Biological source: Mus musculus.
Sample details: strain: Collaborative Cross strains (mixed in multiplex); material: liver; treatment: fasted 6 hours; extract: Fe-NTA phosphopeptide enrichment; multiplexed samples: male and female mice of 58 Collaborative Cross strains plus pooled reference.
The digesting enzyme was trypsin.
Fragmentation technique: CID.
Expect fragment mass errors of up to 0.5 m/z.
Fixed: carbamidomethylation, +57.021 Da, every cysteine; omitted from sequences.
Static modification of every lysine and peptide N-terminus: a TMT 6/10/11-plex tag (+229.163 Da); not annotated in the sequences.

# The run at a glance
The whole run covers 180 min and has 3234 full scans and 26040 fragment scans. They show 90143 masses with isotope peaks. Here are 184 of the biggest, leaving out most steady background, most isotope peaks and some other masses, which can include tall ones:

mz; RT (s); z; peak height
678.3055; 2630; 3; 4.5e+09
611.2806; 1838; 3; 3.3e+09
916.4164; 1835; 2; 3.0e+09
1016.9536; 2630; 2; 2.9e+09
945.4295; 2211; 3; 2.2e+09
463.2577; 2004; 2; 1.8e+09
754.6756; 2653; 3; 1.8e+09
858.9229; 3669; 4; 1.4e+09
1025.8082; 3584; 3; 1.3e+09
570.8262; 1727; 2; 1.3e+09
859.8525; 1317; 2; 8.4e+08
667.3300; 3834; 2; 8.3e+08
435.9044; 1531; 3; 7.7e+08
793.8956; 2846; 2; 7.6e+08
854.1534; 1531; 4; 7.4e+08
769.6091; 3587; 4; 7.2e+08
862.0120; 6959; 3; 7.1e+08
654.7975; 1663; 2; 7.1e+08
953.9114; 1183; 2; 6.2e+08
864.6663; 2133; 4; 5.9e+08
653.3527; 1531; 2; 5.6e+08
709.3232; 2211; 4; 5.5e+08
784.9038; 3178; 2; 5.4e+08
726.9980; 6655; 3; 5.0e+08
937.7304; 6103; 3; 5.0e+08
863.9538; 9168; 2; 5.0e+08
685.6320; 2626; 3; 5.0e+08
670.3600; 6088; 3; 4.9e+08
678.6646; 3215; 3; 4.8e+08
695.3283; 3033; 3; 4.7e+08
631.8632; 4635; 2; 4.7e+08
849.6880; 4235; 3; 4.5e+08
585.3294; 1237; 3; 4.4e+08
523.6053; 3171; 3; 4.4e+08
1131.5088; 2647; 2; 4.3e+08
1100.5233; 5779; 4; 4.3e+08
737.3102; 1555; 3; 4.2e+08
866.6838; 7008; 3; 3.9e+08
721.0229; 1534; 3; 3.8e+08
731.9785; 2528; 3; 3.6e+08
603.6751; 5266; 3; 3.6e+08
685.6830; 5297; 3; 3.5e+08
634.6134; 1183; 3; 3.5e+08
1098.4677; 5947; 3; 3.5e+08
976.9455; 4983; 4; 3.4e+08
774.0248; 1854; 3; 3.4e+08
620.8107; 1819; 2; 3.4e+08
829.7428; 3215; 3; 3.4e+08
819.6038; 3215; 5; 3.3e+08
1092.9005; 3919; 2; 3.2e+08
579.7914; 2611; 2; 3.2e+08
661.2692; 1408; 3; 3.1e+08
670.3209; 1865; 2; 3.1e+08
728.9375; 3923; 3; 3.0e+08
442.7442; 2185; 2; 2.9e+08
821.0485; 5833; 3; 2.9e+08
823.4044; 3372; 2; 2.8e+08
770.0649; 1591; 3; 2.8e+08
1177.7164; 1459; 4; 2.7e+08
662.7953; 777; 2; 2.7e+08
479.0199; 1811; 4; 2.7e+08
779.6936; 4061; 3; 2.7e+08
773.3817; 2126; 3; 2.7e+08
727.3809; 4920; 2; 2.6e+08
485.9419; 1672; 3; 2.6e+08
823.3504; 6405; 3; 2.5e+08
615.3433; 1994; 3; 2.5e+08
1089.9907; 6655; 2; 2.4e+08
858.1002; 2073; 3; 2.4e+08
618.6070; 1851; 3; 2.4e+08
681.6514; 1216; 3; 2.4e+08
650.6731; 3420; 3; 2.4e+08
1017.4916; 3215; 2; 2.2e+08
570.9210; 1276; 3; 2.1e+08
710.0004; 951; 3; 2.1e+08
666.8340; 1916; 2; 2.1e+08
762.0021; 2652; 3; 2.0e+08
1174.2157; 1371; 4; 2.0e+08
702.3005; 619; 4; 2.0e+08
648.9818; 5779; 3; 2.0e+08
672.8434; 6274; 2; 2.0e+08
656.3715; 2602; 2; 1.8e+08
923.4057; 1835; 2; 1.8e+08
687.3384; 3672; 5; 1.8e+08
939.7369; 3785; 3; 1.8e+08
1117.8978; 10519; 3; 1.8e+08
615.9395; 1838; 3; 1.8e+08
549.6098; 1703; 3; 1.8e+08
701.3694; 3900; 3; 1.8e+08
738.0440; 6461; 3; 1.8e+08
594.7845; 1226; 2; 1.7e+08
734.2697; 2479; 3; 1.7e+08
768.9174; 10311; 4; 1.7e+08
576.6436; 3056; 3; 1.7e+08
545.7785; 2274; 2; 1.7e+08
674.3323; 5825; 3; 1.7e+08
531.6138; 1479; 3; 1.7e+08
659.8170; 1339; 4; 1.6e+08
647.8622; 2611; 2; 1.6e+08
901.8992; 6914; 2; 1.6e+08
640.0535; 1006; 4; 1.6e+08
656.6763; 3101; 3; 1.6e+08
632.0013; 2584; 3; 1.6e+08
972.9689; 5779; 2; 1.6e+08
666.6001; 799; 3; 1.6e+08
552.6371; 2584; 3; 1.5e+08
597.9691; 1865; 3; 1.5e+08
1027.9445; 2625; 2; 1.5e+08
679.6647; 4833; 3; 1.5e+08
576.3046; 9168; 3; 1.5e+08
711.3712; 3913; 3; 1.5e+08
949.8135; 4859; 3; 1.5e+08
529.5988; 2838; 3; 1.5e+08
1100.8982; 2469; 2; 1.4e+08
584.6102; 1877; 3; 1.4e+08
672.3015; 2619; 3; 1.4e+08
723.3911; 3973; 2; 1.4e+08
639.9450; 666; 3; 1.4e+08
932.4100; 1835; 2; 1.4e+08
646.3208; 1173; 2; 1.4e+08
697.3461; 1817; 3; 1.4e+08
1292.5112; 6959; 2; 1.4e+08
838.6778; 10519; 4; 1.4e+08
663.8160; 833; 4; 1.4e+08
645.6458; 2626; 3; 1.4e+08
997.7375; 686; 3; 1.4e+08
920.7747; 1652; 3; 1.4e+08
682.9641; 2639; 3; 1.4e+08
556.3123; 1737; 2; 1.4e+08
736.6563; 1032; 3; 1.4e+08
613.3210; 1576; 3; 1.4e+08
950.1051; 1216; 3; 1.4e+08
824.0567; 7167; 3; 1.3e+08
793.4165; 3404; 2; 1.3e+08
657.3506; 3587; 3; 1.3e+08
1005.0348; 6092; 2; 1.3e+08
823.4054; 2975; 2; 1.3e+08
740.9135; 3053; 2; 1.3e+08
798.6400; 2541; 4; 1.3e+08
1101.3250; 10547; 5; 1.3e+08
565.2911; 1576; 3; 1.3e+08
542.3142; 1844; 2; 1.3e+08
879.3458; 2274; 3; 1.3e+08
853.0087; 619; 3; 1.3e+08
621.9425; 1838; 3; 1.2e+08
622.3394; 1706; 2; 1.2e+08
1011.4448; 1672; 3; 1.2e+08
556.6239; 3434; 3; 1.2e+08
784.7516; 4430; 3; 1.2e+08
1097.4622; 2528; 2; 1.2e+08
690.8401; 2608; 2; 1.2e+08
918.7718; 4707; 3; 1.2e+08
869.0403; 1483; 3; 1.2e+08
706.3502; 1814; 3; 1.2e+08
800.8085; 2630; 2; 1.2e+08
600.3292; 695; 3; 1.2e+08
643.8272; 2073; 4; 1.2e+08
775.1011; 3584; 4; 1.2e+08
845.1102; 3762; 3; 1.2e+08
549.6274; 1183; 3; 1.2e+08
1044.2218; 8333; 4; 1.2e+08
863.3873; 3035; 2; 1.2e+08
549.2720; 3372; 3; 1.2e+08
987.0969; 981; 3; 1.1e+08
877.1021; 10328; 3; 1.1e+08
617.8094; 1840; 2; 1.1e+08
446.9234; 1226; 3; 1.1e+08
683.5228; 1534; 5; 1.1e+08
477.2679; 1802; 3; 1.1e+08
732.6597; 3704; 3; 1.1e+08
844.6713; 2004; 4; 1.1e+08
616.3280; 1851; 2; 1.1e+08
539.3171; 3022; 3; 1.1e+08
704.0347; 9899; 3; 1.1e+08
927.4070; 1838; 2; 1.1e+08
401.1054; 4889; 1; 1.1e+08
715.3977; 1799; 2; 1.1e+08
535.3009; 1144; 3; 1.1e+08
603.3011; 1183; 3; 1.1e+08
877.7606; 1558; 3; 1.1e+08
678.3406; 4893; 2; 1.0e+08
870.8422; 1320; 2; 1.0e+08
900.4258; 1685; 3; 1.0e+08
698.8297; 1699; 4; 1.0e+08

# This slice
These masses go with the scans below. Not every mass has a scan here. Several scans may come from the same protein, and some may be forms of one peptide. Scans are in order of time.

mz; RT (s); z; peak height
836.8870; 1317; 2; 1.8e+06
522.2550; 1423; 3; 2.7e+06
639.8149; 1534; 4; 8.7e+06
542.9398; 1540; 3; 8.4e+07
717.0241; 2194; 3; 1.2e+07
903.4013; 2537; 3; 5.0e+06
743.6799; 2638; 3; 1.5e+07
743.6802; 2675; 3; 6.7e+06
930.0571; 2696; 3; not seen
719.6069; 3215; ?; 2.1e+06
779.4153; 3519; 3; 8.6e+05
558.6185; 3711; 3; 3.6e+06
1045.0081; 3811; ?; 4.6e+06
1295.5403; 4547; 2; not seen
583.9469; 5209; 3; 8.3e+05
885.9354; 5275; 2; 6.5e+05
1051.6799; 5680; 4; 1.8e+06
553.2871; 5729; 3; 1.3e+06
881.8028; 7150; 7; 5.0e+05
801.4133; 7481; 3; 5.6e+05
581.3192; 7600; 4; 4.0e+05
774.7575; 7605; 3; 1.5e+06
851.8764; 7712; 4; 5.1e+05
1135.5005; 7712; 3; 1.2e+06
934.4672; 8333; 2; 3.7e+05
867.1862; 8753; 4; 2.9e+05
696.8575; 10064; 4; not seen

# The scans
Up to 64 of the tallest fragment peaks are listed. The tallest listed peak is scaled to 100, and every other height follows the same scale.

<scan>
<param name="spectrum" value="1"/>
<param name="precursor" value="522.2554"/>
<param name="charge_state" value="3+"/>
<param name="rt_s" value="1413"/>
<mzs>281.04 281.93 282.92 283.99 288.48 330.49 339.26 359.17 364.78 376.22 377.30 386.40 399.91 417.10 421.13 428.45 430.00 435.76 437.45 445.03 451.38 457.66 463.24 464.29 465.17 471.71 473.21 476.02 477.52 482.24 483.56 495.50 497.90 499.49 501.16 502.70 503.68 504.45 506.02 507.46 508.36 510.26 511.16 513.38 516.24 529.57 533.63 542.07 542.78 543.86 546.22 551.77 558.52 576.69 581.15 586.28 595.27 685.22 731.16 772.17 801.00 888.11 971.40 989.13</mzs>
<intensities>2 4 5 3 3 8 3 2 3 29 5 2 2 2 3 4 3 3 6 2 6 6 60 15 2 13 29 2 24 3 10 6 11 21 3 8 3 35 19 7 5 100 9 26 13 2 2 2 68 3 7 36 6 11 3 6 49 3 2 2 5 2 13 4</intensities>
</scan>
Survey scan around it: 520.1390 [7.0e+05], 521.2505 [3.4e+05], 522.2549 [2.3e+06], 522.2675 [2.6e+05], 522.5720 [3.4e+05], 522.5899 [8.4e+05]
Likeliest peptide: S(+79.97)DSDSSTLSK
How sure: unlikely, 35%
Lower-ranked matches: SDSDS(+79.97)STLSK - unlikely, 30%; SDS(+79.97)DSSTLSK - unlikely, 25%
These differ only in where the modification sits.
Fragment assignments (top candidate):
y(1)	376.22
y(1) M+1	377.30
y(2)	463.24
y(2) M+1	464.29
y(7)++	483.56
b(3)-H3PO4	501.16
b(8)-H3PO4++	502.70
prec-H2O+++	516.24
b(8)-H2O++	542.78
b(9)-H3PO4++	546.22
b(8)++	551.77
b(3)-H2O	581.15
b(9)++	595.27
b(7)-H2O	971.40

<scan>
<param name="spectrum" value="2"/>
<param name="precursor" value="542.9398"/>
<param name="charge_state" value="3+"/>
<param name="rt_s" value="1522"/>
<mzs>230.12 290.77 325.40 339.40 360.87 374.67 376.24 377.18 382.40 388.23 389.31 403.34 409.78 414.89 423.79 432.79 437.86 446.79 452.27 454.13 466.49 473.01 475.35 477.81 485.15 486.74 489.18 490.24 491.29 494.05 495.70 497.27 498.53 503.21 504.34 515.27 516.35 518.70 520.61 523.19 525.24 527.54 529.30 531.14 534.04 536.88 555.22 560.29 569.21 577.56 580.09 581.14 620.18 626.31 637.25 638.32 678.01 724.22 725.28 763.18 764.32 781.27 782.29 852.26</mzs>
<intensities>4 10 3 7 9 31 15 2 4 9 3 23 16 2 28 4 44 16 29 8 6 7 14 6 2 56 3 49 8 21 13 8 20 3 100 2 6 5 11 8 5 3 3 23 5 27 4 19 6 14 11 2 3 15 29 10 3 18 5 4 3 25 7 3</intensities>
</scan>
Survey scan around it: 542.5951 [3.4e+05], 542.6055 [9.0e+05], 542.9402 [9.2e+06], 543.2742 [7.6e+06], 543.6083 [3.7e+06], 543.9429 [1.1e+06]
Likeliest peptide: S(+79.97)HSGPAGSFNK
How sure: possible, 55%
Lower-ranked matches: SHS(+79.97)GPAGSFNK - possible, 40%
These differ only in where the modification sits.
Fragment assignments (top candidate):
b(4)-H3PO4++	290.77
b(6)-H3PO4++	374.67
y(1)	376.24
y(1) M+1	377.18
b(5)++	388.23
b(7)-H3PO4++	403.34
b(6)++	423.79
b(8)-H3PO4++	446.79
b(7)++	452.27
y(7)++	475.35
b(8)-H2O++	486.74
y(2)	490.24
y(2) M+1	491.29
b(8)++	495.70
b(3)-H3PO4	523.19
b(2)	534.04
prec-H2O+++	536.88
b(9)-H2O++	560.29
b(9)++	569.21
b(10)-H3PO4++	577.56
b(4)-H3PO4	580.09
b(4)-H3PO4 M+1	581.14
b(10)++	626.31
y(3)	637.25
y(3) M+1	638.32
y(4)	724.22
y(4) M+1	725.28
y(5)	781.27
y(5) M+1	782.29
y(6)	852.26

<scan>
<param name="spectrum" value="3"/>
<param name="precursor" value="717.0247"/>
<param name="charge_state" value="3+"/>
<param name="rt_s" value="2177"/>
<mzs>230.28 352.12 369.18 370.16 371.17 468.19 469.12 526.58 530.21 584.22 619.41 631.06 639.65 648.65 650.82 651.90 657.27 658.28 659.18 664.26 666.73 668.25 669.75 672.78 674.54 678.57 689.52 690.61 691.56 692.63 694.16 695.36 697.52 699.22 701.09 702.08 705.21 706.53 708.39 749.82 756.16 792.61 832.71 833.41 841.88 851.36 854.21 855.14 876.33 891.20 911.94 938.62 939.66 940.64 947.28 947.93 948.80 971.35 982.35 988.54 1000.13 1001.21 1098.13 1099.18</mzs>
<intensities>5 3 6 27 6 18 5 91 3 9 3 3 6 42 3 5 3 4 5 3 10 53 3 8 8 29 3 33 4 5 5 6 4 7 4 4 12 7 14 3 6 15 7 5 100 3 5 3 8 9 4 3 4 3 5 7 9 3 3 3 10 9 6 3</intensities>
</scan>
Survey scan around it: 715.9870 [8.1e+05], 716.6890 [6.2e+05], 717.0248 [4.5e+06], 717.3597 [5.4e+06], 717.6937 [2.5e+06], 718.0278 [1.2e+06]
Likeliest peptide: ASPS(+79.97)SDEDKPEVPPR
How sure: possible, 50%
Lower-ranked matches: AS(+79.97)PSSDEDKPEVPPR - unlikely, 35%; ASPSS(+79.97)DEDKPEVPPR - unlikely, 15%
These differ only in where the modification sits.
Fragment assignments (top candidate):
y(3)	369.18
b(2)-H2O or b(5)++	370.16
y(4)	468.19
y(4) M+1	469.12
y(7)++	526.58
y(8)++	584.22
y(9)++	648.65
b(11)-H3PO4++	792.61
b(11)++ or b(12)-H3PO4++	841.88
b(6)	854.21
b(6) M+1	855.14
b(12)++	891.20

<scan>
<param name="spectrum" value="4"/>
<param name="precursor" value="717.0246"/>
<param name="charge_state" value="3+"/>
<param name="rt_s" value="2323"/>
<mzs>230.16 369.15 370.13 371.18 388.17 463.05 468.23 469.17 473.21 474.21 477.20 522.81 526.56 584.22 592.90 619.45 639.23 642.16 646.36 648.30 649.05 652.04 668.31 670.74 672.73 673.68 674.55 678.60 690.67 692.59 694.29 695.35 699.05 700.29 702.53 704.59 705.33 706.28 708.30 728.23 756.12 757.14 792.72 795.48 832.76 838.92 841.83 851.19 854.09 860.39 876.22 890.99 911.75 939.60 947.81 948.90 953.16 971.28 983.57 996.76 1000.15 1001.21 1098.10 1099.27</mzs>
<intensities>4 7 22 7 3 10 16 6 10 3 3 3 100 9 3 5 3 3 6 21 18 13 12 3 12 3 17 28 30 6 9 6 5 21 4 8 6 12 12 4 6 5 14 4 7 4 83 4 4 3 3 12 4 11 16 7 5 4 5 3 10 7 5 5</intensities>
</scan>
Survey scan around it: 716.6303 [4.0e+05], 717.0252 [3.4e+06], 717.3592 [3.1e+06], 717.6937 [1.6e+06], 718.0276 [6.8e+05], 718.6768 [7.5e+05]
Likeliest peptide: ASPS(+79.97)SDEDKPEVPPR
How sure: possible, 45%
Lower-ranked matches: ASPSS(+79.97)DEDKPEVPPR - unlikely, 35%; AS(+79.97)PSSDEDKPEVPPR - unlikely, 15%
These differ only in where the modification sits.
Fragment assignments (top candidate):
y(3)	369.15
b(2)-H2O or b(5)++	370.13
b(2)	388.17
y(4)	468.23
y(4) M+1	469.17
y(7)++	526.56
y(8)++ or y(14)-H3PO4+++	584.22
y(9)++	648.30
b(4)	652.04
y(6)	694.29
y(10)++	706.28
b(11)-H3PO4++	792.72
b(12)-H3PO4++ or b(11)++	841.83
b(12)++	890.99
b(13)++	939.60

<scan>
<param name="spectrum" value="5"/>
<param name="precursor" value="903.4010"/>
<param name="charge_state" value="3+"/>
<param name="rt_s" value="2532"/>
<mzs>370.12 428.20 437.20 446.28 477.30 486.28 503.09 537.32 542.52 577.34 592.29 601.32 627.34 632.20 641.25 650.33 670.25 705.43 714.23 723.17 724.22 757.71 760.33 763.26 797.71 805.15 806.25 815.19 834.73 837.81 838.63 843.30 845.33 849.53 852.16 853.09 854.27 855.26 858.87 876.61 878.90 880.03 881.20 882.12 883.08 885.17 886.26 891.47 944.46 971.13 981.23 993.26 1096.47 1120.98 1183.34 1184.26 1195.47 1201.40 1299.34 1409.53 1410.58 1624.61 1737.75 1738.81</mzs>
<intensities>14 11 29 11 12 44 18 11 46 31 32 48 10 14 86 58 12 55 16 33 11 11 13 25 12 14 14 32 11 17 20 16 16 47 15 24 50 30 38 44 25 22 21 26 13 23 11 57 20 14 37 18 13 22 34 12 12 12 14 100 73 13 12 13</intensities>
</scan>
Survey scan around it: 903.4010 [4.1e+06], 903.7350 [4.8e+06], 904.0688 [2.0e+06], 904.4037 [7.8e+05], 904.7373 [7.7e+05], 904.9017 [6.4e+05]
Likeliest peptide: SRS(+79.97)ESDLSQPESDEEGYALSGR
How sure: possible, 40%
Lower-ranked matches: SRSES(+79.97)DLSQPESDEEGYALSGR - unlikely, 35%; S(+79.97)RSESDLSQPESDEEGYALSGR - unlikely, 20%
These differ only in where the modification sits.
Fragment assignments (top candidate):
b(6)-H3PO4++	437.20
b(6)++	486.28
y(5)	503.09
b(8)-H3PO4++	537.32
b(7)++	542.52
y(11)++	592.29
b(9)-H3PO4++	601.32
b(9)++	650.33
y(13)++	705.43
b(11)-H3PO4++	714.23
y(7)	723.17
y(7) M+1	724.22
b(12)-H3PO4++	757.71
y(14)-H2O++	760.33
b(11)++	763.26
b(13)-H3PO4++	815.19
y(8)	852.16
b(15)-H3PO4++	944.46
b(6)	971.13
y(9)	981.23
b(15)++	993.26
y(10)	1096.47
y(11)	1183.34
y(11) M+1	1184.26
b(19)++	1195.47
b(9)-H3PO4	1201.40
b(9)	1299.34
y(13)	1409.53
y(13) M+1	1410.58
y(15)	1624.61
y(16)	1737.75
y(16) M+1	1738.81

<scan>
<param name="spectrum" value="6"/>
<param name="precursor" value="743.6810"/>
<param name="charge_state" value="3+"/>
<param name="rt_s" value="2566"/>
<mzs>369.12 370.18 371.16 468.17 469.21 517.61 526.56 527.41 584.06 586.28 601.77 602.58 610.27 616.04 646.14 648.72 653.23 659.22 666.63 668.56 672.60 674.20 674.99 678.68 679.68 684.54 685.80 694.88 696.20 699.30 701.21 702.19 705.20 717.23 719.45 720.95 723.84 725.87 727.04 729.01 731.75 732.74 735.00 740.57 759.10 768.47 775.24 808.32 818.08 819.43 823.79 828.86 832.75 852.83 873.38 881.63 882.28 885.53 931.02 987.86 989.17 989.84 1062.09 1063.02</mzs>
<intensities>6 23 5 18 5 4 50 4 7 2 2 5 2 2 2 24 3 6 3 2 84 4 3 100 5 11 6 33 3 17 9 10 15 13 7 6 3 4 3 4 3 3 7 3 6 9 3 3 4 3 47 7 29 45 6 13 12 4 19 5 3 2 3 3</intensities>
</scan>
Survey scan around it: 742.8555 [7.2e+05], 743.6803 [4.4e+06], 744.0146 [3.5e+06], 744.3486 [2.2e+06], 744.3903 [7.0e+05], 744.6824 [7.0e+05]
Likeliest peptide: AS(+79.97)PSS(+79.97)DEDKPEVPPR
How sure: possible, 60%
Lower-ranked matches: AS(+79.97)PS(+79.97)SDEDKPEVPPR - unlikely, 25%; ASPS(+79.97)S(+79.97)DEDKPEVPPR - unlikely, 15%
These differ only in where the modification sits.
Fragment assignments (top candidate):
y(3)	369.12
b(2)-H3PO4	370.18
b(2)-H3PO4 M+1	371.16
y(4) or b(2)	468.17
y(7)++	526.56
y(9)++	648.72
b(9)-H3PO4++	719.45
b(9)++	768.47
y(12)-H2O++	823.79
y(13)++ or b(11)++	881.63
b(12)-H3PO4++	882.28
b(12)++	931.02

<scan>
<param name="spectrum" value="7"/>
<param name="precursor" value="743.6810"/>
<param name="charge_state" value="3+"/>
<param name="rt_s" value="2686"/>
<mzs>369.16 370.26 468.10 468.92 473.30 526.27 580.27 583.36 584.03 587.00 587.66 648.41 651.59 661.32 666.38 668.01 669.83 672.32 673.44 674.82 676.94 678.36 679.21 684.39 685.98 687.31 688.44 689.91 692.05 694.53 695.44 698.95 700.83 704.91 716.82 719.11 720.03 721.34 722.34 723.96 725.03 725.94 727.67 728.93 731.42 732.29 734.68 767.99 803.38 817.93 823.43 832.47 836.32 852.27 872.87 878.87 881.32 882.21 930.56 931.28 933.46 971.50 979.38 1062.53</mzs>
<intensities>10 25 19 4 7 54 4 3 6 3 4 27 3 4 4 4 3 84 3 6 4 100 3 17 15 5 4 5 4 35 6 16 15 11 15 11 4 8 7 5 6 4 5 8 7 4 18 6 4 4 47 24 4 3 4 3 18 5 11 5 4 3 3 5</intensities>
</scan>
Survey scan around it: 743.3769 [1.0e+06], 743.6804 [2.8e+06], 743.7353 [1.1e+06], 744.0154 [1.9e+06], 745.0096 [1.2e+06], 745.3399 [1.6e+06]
Likeliest peptide: AS(+79.97)PS(+79.97)SDEDKPEVPPR
How sure: possible, 40%
Lower-ranked matches: ASPS(+79.97)S(+79.97)DEDKPEVPPR - unlikely, 30%; AS(+79.97)PSS(+79.97)DEDKPEVPPR - unlikely, 25%
These differ only in where the modification sits.
Fragment assignments (top candidate):
y(3)	369.16
b(2)-H3PO4	370.26
b(2) or y(4)	468.10
y(7)++	526.27
y(9)++	648.41
y(6)	694.53
y(6) M+1	695.44
b(9)-H3PO4++	719.11
b(5)-H3PO4	721.34
b(10)-H3PO4++	767.99
b(11)-H3PO4++ or y(13)-H3PO4++	832.47
b(6)-H3PO4	836.32
b(11)++ or y(13)++	881.32
b(13)-H3PO4++	930.56

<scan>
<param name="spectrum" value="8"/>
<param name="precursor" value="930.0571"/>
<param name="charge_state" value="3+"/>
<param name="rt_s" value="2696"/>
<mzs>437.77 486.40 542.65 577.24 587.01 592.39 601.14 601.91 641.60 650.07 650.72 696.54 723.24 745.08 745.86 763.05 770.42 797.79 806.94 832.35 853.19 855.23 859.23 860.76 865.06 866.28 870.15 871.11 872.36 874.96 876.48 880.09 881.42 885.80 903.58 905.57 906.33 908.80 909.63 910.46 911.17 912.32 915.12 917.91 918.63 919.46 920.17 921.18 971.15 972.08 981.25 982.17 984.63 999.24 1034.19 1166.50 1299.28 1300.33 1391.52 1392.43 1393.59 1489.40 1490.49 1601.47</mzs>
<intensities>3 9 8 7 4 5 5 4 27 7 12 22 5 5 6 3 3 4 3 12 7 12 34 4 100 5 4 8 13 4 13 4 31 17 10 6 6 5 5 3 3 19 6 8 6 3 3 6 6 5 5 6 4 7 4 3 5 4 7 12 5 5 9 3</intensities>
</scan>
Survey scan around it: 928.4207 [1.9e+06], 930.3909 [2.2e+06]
Likeliest peptide: SRS(+79.97)ESDLSQPES(+79.97)DEEGYALSGR
How sure: unlikely, 25%
Lower-ranked matches: SRSES(+79.97)DLSQPES(+79.97)DEEGYALSGR - unlikely, 20%; S(+79.97)RSESDLSQPES(+79.97)DEEGYALSGR - unlikely, 20%; SRS(+79.97)ESDLS(+79.97)QPESDEEGYALSGR - unlikely, 5%
These differ only in where the modification sits.
Fragment assignments (top candidate):
b(6)++ or y(5)-NH3	486.40
b(10)-H3PO4++	650.07
b(9)++	650.72
y(13)-H3PO4++ or y(12)++	696.54
y(7)	723.24
b(12)-H3PO4++	797.79
b(13)-H3PO4++	855.23
y(17)-H3PO4++	917.91
b(14)-H3PO4++	920.17
b(15)-H3PO4++	984.63
y(13)-H3PO4	1391.52
y(12)	1392.43
y(12) M+1	1393.59

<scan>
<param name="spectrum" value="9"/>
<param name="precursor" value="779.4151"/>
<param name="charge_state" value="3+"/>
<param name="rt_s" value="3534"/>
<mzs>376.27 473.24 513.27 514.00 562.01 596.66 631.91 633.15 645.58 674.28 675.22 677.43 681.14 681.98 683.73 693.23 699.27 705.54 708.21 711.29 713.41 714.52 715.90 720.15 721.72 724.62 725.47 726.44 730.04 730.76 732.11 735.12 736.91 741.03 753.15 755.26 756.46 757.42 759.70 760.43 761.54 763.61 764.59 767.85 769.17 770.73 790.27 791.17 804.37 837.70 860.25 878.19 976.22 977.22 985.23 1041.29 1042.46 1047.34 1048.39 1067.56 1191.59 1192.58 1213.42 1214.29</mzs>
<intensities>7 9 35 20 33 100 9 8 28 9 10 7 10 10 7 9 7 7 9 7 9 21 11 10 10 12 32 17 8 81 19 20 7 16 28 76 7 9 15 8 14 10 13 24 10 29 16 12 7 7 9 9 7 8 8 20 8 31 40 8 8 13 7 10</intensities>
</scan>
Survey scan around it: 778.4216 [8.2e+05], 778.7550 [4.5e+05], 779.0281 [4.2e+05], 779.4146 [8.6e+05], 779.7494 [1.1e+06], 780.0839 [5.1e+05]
Likeliest peptide: ETNTDSVAPS(+79.97)PTVVRPK
How sure: probable, 95%
Lower-ranked matches: -
Fragment assignments:
y(1)	376.27
y(2)	473.24
y(7)++	513.27
y(8)++	596.66
y(10)-H3PO4++	631.91
y(9)++	645.58
b(4)	675.22
y(10)++	681.14
y(4)-NH3	711.29
y(11)++	730.76
b(12)++	755.26
b(5)	790.27
b(6)-NH3	860.25
b(7)	976.22
b(8)	1047.34
y(9)-H3PO4	1191.59
y(8)	1192.58
b(10)-H3PO4	1213.42

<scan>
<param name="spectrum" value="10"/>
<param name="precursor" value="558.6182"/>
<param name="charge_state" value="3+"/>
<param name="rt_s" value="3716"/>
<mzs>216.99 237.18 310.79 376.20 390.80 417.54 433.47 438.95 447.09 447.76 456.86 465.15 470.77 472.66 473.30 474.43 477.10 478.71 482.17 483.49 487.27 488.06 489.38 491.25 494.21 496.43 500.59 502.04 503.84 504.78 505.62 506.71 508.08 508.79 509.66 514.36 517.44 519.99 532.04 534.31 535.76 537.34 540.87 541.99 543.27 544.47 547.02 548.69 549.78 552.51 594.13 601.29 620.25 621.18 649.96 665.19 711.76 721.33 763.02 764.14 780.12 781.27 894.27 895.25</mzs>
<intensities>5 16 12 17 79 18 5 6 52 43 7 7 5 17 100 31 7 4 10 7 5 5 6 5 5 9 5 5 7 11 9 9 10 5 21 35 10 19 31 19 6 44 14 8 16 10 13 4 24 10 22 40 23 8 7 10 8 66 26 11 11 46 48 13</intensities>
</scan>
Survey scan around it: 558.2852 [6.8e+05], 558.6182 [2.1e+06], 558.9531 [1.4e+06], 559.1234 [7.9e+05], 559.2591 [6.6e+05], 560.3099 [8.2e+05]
Likeliest peptide: SS(+79.97)PSIICM(+15.99)PK
How sure: probable, 85%
Lower-ranked matches: S(+79.97)SPSIICM(+15.99)PK - unlikely, 10%; SSPS(+79.97)IICM(+15.99)PK - unlikely, 5%
These differ only in where the modification sits.
Fragment assignments (top candidate):
y(2)++	237.18
y(3)++	310.79
y(1)	376.20
y(4)++ or b(5)++	390.80
y(5)++	447.09
y(2)	473.30
y(2) M+1	474.43
b(7)-H3PO4++	478.71
y(6)++	503.84
b(8)++	601.29
y(3)	620.25
y(3) M+1	621.18
b(5)	781.27
b(6)	894.27
b(6) M+1	895.25

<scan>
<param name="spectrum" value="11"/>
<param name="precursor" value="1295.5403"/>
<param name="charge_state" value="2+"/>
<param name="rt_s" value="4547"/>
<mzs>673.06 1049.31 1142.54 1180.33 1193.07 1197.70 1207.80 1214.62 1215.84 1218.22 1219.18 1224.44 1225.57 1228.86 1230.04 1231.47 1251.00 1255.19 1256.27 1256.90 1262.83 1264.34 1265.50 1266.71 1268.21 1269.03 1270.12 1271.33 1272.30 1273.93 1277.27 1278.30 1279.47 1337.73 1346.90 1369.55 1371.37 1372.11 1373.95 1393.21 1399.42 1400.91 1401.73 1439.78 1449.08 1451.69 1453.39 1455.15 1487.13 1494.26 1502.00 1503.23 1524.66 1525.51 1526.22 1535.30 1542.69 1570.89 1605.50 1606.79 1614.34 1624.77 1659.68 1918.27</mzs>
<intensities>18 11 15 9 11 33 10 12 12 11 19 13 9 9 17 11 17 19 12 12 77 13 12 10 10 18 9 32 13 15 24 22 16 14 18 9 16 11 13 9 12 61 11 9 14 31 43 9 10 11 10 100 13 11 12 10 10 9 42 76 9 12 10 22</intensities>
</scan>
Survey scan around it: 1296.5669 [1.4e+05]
Likeliest peptide: unassigned

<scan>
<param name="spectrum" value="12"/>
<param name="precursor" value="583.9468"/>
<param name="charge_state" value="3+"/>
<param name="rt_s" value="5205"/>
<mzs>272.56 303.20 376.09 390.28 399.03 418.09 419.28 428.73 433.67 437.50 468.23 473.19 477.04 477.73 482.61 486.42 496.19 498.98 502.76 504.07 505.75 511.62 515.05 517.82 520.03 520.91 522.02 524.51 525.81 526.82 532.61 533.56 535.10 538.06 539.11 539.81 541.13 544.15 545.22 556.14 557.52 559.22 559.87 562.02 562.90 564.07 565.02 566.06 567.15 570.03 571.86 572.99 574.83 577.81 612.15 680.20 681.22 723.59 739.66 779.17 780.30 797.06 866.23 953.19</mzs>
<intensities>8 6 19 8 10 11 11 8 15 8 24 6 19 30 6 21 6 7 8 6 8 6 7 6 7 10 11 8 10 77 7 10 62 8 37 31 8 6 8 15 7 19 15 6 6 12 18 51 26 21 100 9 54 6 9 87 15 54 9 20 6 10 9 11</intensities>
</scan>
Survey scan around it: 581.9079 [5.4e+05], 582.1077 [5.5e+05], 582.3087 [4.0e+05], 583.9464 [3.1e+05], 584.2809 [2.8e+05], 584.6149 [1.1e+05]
Likeliest peptide: LTS(+79.97)VSSSVDFDQR
How sure: possible, 50%
Lower-ranked matches: LT(+79.97)SVSSSVDFDQR - unlikely, 20%; LTSVS(+79.97)SSVDFDQR - unlikely, 20%; LTSVSS(+79.97)SVDFDQR - unlikely, 5%
These differ only in where the modification sits.
Fragment assignments (top candidate):
y(2)	303.20
y(6)++	390.28
y(3)	418.09
y(7)++ or b(6)-H2O++	433.67
y(8)-H2O++	468.23
y(8)++ or b(7)-H2O++	477.04
y(9)++	520.91
b(8)-H2O++	526.82
b(9)-H3PO4++	544.15
y(4)	565.02
y(10)++	570.03
b(4)-H3PO4	612.15
y(5)	680.20
y(5) M+1	681.22
y(6) or b(5)-H2O	779.17
b(5)	797.06
y(7)	866.23
y(8)	953.19

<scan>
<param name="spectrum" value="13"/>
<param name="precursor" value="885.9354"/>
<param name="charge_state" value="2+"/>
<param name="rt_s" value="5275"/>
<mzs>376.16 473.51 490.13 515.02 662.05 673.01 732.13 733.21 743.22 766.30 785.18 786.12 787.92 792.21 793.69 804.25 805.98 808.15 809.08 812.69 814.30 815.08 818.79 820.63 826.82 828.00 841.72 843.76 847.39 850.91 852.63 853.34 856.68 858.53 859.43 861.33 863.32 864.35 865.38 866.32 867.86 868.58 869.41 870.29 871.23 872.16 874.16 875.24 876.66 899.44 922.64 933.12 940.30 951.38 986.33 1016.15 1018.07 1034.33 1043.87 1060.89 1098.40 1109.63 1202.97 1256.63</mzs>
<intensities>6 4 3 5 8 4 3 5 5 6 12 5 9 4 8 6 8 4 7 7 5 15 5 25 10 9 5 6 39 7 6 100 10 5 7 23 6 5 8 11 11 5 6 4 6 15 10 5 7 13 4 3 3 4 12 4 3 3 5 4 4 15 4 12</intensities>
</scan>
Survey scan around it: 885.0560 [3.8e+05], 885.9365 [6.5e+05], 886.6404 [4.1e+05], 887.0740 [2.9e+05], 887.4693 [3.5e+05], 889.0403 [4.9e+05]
Likeliest peptide: VTQQVNPIFSNS(+79.97)Q
How sure: possible, 60%
Lower-ranked matches: VTQQVNPIFS(+79.97)NSQ - unlikely, 30%
These differ only in where the modification sits.
Fragment assignments (top candidate):
y(4)	515.02
y(5)	662.05
b(5)	785.18
b(5) M+1	786.12
y(7)	872.16
b(6)	899.44
y(8)	986.33
b(8)	1109.63
b(9)	1256.63

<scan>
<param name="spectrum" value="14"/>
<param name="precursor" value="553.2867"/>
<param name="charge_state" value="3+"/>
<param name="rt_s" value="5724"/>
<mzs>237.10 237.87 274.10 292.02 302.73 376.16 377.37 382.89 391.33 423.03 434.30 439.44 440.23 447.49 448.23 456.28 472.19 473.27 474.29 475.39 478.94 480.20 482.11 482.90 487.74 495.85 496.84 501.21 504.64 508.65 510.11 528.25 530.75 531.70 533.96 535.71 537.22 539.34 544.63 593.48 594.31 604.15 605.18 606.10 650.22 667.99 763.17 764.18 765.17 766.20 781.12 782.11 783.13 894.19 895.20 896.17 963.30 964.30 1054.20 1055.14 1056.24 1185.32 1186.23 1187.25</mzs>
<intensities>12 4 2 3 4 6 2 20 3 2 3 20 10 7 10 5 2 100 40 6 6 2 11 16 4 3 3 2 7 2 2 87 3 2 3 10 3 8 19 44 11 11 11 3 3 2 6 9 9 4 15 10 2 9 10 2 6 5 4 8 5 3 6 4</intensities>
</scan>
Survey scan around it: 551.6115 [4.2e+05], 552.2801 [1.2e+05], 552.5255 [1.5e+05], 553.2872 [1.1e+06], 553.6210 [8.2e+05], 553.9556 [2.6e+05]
Compared with scan 10, this peptide measures about 15.99 Da lighter. The peaks in common include scan 10's b(5), b(6), y(1), y(2) and y(2)++. Shifted by that mass, divided by the ion's charge: that scan's b(8)++ to 593.48, y(3) to 604.15, y(5)++ to 439.44, y(6)++ to 495.85.
Likeliest peptide: SS(+79.97)PSIICMPK
How sure: likely, 80%
Lower-ranked matches: S(+79.97)SPSIICMPK - unlikely, 15%
These differ only in where the modification sits.
Fragment assignments (top candidate):
y(2)++	237.10
y(1)	376.16
y(5)++	439.44
b(6)++	448.23
y(2)	473.27
y(2) M+1	474.29
b(3)-H3PO4	482.90
y(6)++	495.85
y(7)++	539.34
b(8)-H3PO4++	544.63
b(8)++	593.48
y(3)	604.15
b(4)	667.99
b(5)-H2O	763.17
y(4)	764.18
b(5)	781.12
b(6)	894.19
b(7)	1054.20
b(8)	1185.32

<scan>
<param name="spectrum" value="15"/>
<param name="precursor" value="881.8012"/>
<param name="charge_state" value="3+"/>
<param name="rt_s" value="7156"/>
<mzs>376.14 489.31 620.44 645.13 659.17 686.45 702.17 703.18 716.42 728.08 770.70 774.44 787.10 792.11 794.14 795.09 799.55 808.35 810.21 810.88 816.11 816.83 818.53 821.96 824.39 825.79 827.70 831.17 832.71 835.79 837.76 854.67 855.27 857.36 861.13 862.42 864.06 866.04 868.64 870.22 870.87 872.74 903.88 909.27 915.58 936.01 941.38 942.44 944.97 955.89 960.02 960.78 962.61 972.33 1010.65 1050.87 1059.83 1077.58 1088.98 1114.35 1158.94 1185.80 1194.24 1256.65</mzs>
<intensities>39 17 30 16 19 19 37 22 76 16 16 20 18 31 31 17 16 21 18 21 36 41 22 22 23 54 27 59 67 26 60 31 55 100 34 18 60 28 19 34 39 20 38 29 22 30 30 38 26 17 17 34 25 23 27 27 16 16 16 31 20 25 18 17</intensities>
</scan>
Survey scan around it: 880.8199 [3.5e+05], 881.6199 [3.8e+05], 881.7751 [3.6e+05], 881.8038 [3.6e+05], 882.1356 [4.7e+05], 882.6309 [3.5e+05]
Likeliest peptide: unassigned

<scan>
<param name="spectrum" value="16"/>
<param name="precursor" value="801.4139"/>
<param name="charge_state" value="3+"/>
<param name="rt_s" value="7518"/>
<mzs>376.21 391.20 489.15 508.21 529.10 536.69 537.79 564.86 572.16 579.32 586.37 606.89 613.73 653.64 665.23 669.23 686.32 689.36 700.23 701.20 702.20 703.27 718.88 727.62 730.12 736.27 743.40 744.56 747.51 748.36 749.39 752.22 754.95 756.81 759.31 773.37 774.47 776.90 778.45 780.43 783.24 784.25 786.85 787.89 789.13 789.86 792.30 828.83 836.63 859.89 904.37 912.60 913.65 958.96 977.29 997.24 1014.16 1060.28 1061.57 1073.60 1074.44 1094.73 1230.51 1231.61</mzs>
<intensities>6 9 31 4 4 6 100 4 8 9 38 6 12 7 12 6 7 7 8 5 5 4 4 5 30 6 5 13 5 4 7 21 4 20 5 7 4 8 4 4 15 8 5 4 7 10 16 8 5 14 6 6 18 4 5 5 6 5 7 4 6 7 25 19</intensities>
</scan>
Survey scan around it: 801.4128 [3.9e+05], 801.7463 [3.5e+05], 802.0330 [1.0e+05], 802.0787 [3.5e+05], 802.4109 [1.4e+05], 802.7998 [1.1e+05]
Likeliest peptide: LSVNGVCTST(+79.97)PPLT(+79.97)PIK
How sure: possible, 50%
Lower-ranked matches: LS(+79.97)VNGVCTSTPPLT(+79.97)PIK - unlikely, 20%; LSVNGVCTS(+79.97)TPPLT(+79.97)PIK - unlikely, 20%; LSVNGVCT(+79.97)STPPLT(+79.97)PIK - unlikely, 10%
These differ only in where the modification sits.
Fragment assignments (top candidate):
y(1)	376.21
y(2)	489.15
b(3)	529.10
y(7)++	537.79
y(8)-H3PO4++	579.32
y(3)	586.37
b(10)++	665.23
y(4)-H3PO4	669.23
b(5)	700.23
b(14)-H3PO4++	859.89
y(6)	977.29
b(8)	1060.28
y(7)	1074.44
b(10)-H3PO4	1230.51
b(10)-H3PO4 M+1	1231.61

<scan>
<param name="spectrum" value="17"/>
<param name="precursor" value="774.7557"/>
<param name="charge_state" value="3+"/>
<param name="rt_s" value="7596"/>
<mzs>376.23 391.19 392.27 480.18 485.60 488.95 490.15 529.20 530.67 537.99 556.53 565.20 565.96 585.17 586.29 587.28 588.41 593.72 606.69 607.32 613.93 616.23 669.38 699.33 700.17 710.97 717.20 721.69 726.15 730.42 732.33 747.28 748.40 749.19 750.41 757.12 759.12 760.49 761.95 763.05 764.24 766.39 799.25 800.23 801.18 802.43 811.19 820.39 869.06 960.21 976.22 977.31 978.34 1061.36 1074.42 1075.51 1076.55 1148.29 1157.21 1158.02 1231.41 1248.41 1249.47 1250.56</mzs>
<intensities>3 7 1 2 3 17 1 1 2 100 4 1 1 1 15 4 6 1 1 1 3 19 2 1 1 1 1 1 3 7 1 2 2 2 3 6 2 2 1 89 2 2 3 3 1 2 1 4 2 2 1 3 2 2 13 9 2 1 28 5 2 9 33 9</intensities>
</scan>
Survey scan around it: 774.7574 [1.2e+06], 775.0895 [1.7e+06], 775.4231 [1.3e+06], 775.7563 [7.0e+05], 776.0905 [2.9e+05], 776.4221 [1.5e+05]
Likeliest peptide: LSVNGVCTSTPPLT(+79.97)PIK
How sure: confident, 99%
Lower-ranked matches: -
Fragment assignments:
y(1)	376.23
y(7)++	537.99
y(3)	586.29
y(3) M+1	587.28
y(8)++	588.41
b(10)-H2O++ or b(10)-NH3++	616.23
y(12)-H3PO4++	763.05
b(6)	799.25
b(14)++	869.06
y(6)	977.31
y(6) M+1	978.34
y(7)	1074.42
y(7) M+1	1075.51
b(10)	1248.41

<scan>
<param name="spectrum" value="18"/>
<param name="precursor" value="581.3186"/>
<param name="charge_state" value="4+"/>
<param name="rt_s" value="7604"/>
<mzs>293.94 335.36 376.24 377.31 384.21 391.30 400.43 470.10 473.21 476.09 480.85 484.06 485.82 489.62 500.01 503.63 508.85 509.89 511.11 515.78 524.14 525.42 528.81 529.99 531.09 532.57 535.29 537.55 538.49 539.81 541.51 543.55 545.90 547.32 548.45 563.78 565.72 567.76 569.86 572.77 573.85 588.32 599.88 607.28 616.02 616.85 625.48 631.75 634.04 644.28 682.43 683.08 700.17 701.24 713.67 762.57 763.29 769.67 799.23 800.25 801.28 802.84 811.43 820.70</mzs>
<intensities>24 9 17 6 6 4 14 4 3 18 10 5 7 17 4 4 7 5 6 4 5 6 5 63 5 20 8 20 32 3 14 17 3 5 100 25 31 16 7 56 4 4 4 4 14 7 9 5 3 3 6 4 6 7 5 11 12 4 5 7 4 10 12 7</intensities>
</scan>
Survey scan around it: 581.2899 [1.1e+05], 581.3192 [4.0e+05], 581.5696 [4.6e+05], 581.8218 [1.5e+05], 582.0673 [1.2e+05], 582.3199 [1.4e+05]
Likeliest peptide: LSVNGVCTSTPPLT(+79.97)PIK
How sure: probable, 95%
Lower-ranked matches: -
Fragment assignments:
y(3)++	293.94
y(4)-H3PO4++	335.36
y(1)	376.24
y(1) M+1	377.31
b(6)++	400.43
b(10)-H2O++	616.02
y(11)++	762.57

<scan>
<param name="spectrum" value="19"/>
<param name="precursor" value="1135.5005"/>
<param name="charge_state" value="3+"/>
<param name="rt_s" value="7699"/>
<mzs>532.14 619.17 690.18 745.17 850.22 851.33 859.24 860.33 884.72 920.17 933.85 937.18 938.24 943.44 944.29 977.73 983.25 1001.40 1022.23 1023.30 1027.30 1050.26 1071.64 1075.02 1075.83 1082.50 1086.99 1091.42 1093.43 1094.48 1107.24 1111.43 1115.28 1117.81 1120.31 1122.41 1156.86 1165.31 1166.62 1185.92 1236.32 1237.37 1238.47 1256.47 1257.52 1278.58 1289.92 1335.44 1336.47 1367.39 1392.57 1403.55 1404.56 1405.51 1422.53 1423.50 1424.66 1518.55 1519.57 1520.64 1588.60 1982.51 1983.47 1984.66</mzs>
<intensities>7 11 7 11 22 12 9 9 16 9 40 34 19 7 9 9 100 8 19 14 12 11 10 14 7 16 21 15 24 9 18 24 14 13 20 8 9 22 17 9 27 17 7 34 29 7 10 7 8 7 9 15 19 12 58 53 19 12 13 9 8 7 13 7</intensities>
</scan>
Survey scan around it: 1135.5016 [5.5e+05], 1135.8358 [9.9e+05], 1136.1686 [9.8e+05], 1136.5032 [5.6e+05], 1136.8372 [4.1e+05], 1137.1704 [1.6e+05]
Likeliest peptide: GCGQINYAYFDS(+79.97)PTVSVADLSCASDQNR
How sure: probable, 90%
Lower-ranked matches: GCGQINYAYFDSPT(+79.97)VSVADLSCASDQNR - unlikely, 5%
These differ only in where the modification sits.
Fragment assignments (top candidate):
y(4)	532.14
y(5)	619.17
y(6)	690.18
b(5)	745.17
y(7)	850.22
y(7) M+1	851.33
b(6)	859.24
y(8)-NH3	920.17
b(14)-H2O++ or b(14)-NH3++	933.85
y(8)	937.18
y(8) M+1	938.24
y(17)++	944.29
b(15)-H2O++	983.25
y(18)++	1001.40
y(9)	1050.26
b(18)-H3PO4++	1071.64
y(19)++	1075.02
b(8)	1093.43
b(8) M+1	1094.48
b(18)-H2O++	1111.43
b(18)++	1120.31
y(20)++	1156.86
y(10)	1165.31
b(20)-H3PO4++	1185.92
y(11)	1236.32
y(11) M+1	1237.37
b(9)	1256.47
b(9) M+1	1257.52
y(12)	1335.44
b(10)	1403.55
y(13)-H2O	1404.56
y(13)	1422.53
y(13) M+1	1423.50
b(11)	1518.55
b(11) M+1	1519.57

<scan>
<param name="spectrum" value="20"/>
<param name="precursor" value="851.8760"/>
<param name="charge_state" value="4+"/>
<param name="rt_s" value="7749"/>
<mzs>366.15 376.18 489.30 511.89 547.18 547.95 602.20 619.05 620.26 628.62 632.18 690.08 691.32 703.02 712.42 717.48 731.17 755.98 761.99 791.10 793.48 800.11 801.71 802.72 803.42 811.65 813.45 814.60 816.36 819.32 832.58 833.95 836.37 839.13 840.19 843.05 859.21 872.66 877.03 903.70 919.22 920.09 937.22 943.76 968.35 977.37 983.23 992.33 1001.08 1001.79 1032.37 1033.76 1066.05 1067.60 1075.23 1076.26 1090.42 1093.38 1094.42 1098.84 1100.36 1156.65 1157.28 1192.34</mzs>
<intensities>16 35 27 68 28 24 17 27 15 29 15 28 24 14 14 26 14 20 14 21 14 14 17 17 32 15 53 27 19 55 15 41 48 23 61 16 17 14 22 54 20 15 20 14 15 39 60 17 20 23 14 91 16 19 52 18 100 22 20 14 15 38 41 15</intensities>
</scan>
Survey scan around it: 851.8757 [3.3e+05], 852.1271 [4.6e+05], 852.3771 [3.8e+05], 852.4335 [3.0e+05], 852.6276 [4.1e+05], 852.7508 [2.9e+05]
Likeliest peptide: GCGQINYAYFDS(+79.97)PTVSVADLSCASDQNR
How sure: unlikely, 30%
Lower-ranked matches: GCGQINYAYFDSPTVS(+79.97)VADLSCASDQNR - unlikely, 30%; GCGQINYAYFDSPTVSVADLS(+79.97)CASDQNR - unlikely, 15%; GCGQINYAYFDSPT(+79.97)VSVADLSCASDQNR - unlikely, 5%
These differ only in where the modification sits.
Fragment assignments (top candidate):
y(11)++ or y(5)	619.05
b(4)	632.18
y(8)	937.22
y(17)++	943.76
b(15)-H2O++	983.23
b(15)++ or y(18)-H2O++	992.33
y(18)++	1001.79
y(9)-H2O	1032.37
y(19)++	1075.23
b(8)	1093.38
y(20)++	1156.65
y(21)++	1192.34

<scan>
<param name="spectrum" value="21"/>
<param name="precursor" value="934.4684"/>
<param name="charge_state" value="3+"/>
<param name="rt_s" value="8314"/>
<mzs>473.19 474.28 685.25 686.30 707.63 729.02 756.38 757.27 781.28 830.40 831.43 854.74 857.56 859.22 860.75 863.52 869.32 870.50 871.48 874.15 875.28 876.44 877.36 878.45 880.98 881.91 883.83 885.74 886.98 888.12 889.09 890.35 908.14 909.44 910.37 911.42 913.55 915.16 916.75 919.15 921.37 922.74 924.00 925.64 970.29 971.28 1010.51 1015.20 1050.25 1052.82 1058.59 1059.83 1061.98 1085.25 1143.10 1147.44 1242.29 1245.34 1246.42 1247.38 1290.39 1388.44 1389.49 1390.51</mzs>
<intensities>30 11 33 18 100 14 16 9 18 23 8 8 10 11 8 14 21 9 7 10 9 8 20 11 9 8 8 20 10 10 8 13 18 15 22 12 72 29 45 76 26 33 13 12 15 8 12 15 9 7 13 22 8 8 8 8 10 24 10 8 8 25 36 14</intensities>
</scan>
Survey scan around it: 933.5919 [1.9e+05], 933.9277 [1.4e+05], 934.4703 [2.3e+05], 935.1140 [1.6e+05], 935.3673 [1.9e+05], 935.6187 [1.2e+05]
Likeliest peptide: SLPS(+79.97)YLN(+0.98)GVM(+15.99)PPTQSFAPDPK
How sure: unlikely, 35%
Lower-ranked matches: -
Fragment assignments:
y(2)	473.19
y(2) M+1	474.28
y(4)	685.25
y(4) M+1	686.30
y(11)++	707.63
y(5)	756.38
y(5) M+1	757.27
y(12)++	781.28
y(13)++	830.40
y(14)++	859.22
y(15)++	916.75
b(6)	970.29
b(6) M+1	971.28
b(18)-H3PO4++	1058.59
b(7)	1085.25
b(10)-H3PO4	1290.39
b(10)	1388.44

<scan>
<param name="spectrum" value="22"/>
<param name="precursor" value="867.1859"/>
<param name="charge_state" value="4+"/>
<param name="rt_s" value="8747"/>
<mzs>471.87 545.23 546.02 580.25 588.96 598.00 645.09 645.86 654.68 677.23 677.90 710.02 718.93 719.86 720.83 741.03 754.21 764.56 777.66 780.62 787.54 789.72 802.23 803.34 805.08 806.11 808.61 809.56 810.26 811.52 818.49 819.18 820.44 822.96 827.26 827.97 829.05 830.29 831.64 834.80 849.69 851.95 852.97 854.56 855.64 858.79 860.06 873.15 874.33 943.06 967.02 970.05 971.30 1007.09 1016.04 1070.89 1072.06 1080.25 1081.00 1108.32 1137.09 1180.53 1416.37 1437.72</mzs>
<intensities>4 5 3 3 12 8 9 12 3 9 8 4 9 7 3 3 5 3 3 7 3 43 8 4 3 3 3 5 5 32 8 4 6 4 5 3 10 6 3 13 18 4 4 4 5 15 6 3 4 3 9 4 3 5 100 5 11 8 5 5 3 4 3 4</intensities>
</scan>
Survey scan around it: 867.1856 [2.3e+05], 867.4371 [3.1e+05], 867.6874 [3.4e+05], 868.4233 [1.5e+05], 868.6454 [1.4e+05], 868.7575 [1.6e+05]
Likeliest peptide: SENEIASFSLEPTLPGVESQHQIT(+79.97)EGK
How sure: possible, 50%
Lower-ranked matches: SENEIASFSLEPTLPGVES(+79.97)QHQITEGK - unlikely, 35%
These differ only in where the modification sits.
Fragment assignments (top candidate):
b(9)++	598.00
b(11)++	718.93
b(5)	802.23
b(5) M+1	803.34
y(12)++	811.52
y(13)++	860.06
y(15)++	967.02
y(17)++	1080.25

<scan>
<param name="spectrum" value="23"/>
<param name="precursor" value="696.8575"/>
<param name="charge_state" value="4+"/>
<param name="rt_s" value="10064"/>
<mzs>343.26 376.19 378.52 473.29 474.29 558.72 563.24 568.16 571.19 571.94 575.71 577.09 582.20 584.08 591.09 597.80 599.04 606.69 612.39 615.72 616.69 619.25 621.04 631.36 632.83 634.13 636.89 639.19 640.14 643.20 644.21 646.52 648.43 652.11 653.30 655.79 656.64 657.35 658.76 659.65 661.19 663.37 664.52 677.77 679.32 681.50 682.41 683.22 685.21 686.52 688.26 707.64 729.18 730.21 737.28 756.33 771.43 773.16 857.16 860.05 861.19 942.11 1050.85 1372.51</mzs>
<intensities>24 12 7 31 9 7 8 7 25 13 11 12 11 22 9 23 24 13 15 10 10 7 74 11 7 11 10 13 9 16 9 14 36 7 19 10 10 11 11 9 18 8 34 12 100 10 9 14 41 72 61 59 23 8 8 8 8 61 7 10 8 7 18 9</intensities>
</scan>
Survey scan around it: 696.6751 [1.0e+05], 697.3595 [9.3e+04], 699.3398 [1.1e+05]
Likeliest peptide: SLPS(+79.97)YLNGVMPPTQSFAPDPK
How sure: unlikely, 35%
Lower-ranked matches: SLPSY(+79.97)LNGVMPPTQSFAPDPK - unlikely, 30%; S(+79.97)LPSYLNGVMPPTQSFAPDPK - unlikely, 20%
These differ only in where the modification sits.
Fragment assignments (top candidate):
y(4)++	343.26
y(1)	376.19
y(2)	473.29
y(2) M+1	474.29
b(9)++	621.04
y(10)++	658.76
y(4)	685.21
b(10)++	686.52
y(11)++	707.64
y(5)	756.33
y(12)++	773.16
b(5)	857.16
b(17)++	1050.85

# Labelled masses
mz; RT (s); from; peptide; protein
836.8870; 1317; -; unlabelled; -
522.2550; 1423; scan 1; S(+79.97)DSDSSTLSK (site uncertain); Wwc1
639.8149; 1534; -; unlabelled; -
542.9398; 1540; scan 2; S(+79.97)HSGPAGSFNK (site uncertain); Errfi1
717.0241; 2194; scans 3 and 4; ASPS(+79.97)SDEDKPEVPPR (site uncertain); Errfi1
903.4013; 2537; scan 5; SRS(+79.97)ESDLSQPESDEEGYALSGR (site uncertain); Herc1
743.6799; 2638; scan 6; AS(+79.97)PSS(+79.97)DEDKPEVPPR (site uncertain); Errfi1
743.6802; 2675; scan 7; AS(+79.97)PS(+79.97)SDEDKPEVPPR (site uncertain); Errfi1
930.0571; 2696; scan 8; SRS(+79.97)ESDLSQPES(+79.97)DEEGYALSGR (only a guess); Herc1, if the peptide is right
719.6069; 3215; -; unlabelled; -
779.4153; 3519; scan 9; ETNTDSVAPS(+79.97)PTVVRPK; Wwc1
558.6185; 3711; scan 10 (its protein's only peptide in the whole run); SS(+79.97)PSIICM(+15.99)PK (site uncertain); Cnot2 (rests on one peptide)
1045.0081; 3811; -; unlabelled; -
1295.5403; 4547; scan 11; unlabelled; -
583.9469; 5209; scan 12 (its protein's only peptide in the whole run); LTS(+79.97)VSSSVDFDQR (site uncertain); Tmem63b (rests on one peptide)
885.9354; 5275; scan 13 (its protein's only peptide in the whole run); VTQQVNPIFSNS(+79.97)Q (site uncertain); Gmpr2 (rests on one peptide)
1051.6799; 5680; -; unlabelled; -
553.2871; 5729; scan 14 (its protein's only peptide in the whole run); SS(+79.97)PSIICMPK (site uncertain); Cnot2 (rests on one peptide)
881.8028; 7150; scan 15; unlabelled; -
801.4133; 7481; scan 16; LSVNGVCTST(+79.97)PPLT(+79.97)PIK (site uncertain); Errfi1
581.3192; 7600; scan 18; LSVNGVCTSTPPLT(+79.97)PIK; Errfi1
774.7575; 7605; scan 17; LSVNGVCTSTPPLT(+79.97)PIK; Errfi1
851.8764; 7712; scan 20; GCGQINYAYFDS(+79.97)PTVSVADLSCASDQNR (only a guess); Errfi1, if the peptide is right
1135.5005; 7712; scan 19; GCGQINYAYFDS(+79.97)PTVSVADLSCASDQNR (site uncertain); Errfi1
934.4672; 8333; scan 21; SLPS(+79.97)YLN(+0.98)GVM(+15.99)PPTQSFAPDPK (only a guess); Errfi1, if the peptide is right
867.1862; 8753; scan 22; SENEIASFSLEPTLPGVESQHQIT(+79.97)EGK (site uncertain); Herc1
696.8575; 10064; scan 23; SLPS(+79.97)YLNGVMPPTQSFAPDPK (site uncertain); Errfi1

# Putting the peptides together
- Scans 1 and 9: 2 peptides of Protein KIBRA (Wwc1, Q5SXA9). These scans cover residues 882-898 and 937-946 of its 1104 residues.
- Scans 2, 3, 4, 6, 7, 16, 17, 18, 19 and 23: 5 peptides of ERBB receptor feedback inhibitor 1 (Errfi1, Q99JZ7). These scans cover residues 117-133, 203-230, 249-259, 271-285 and 336-356 of its 461 residues. Scans 20 and 21 may belong here too.
- Scans 5 and 22: 2 peptides of HECT-type E3 ubiquitin transferase (Herc1, E9PZP8). These scans cover residues 1510-1531 and 2457-2483 of its 4859 residues. Scan 8 may belong here too.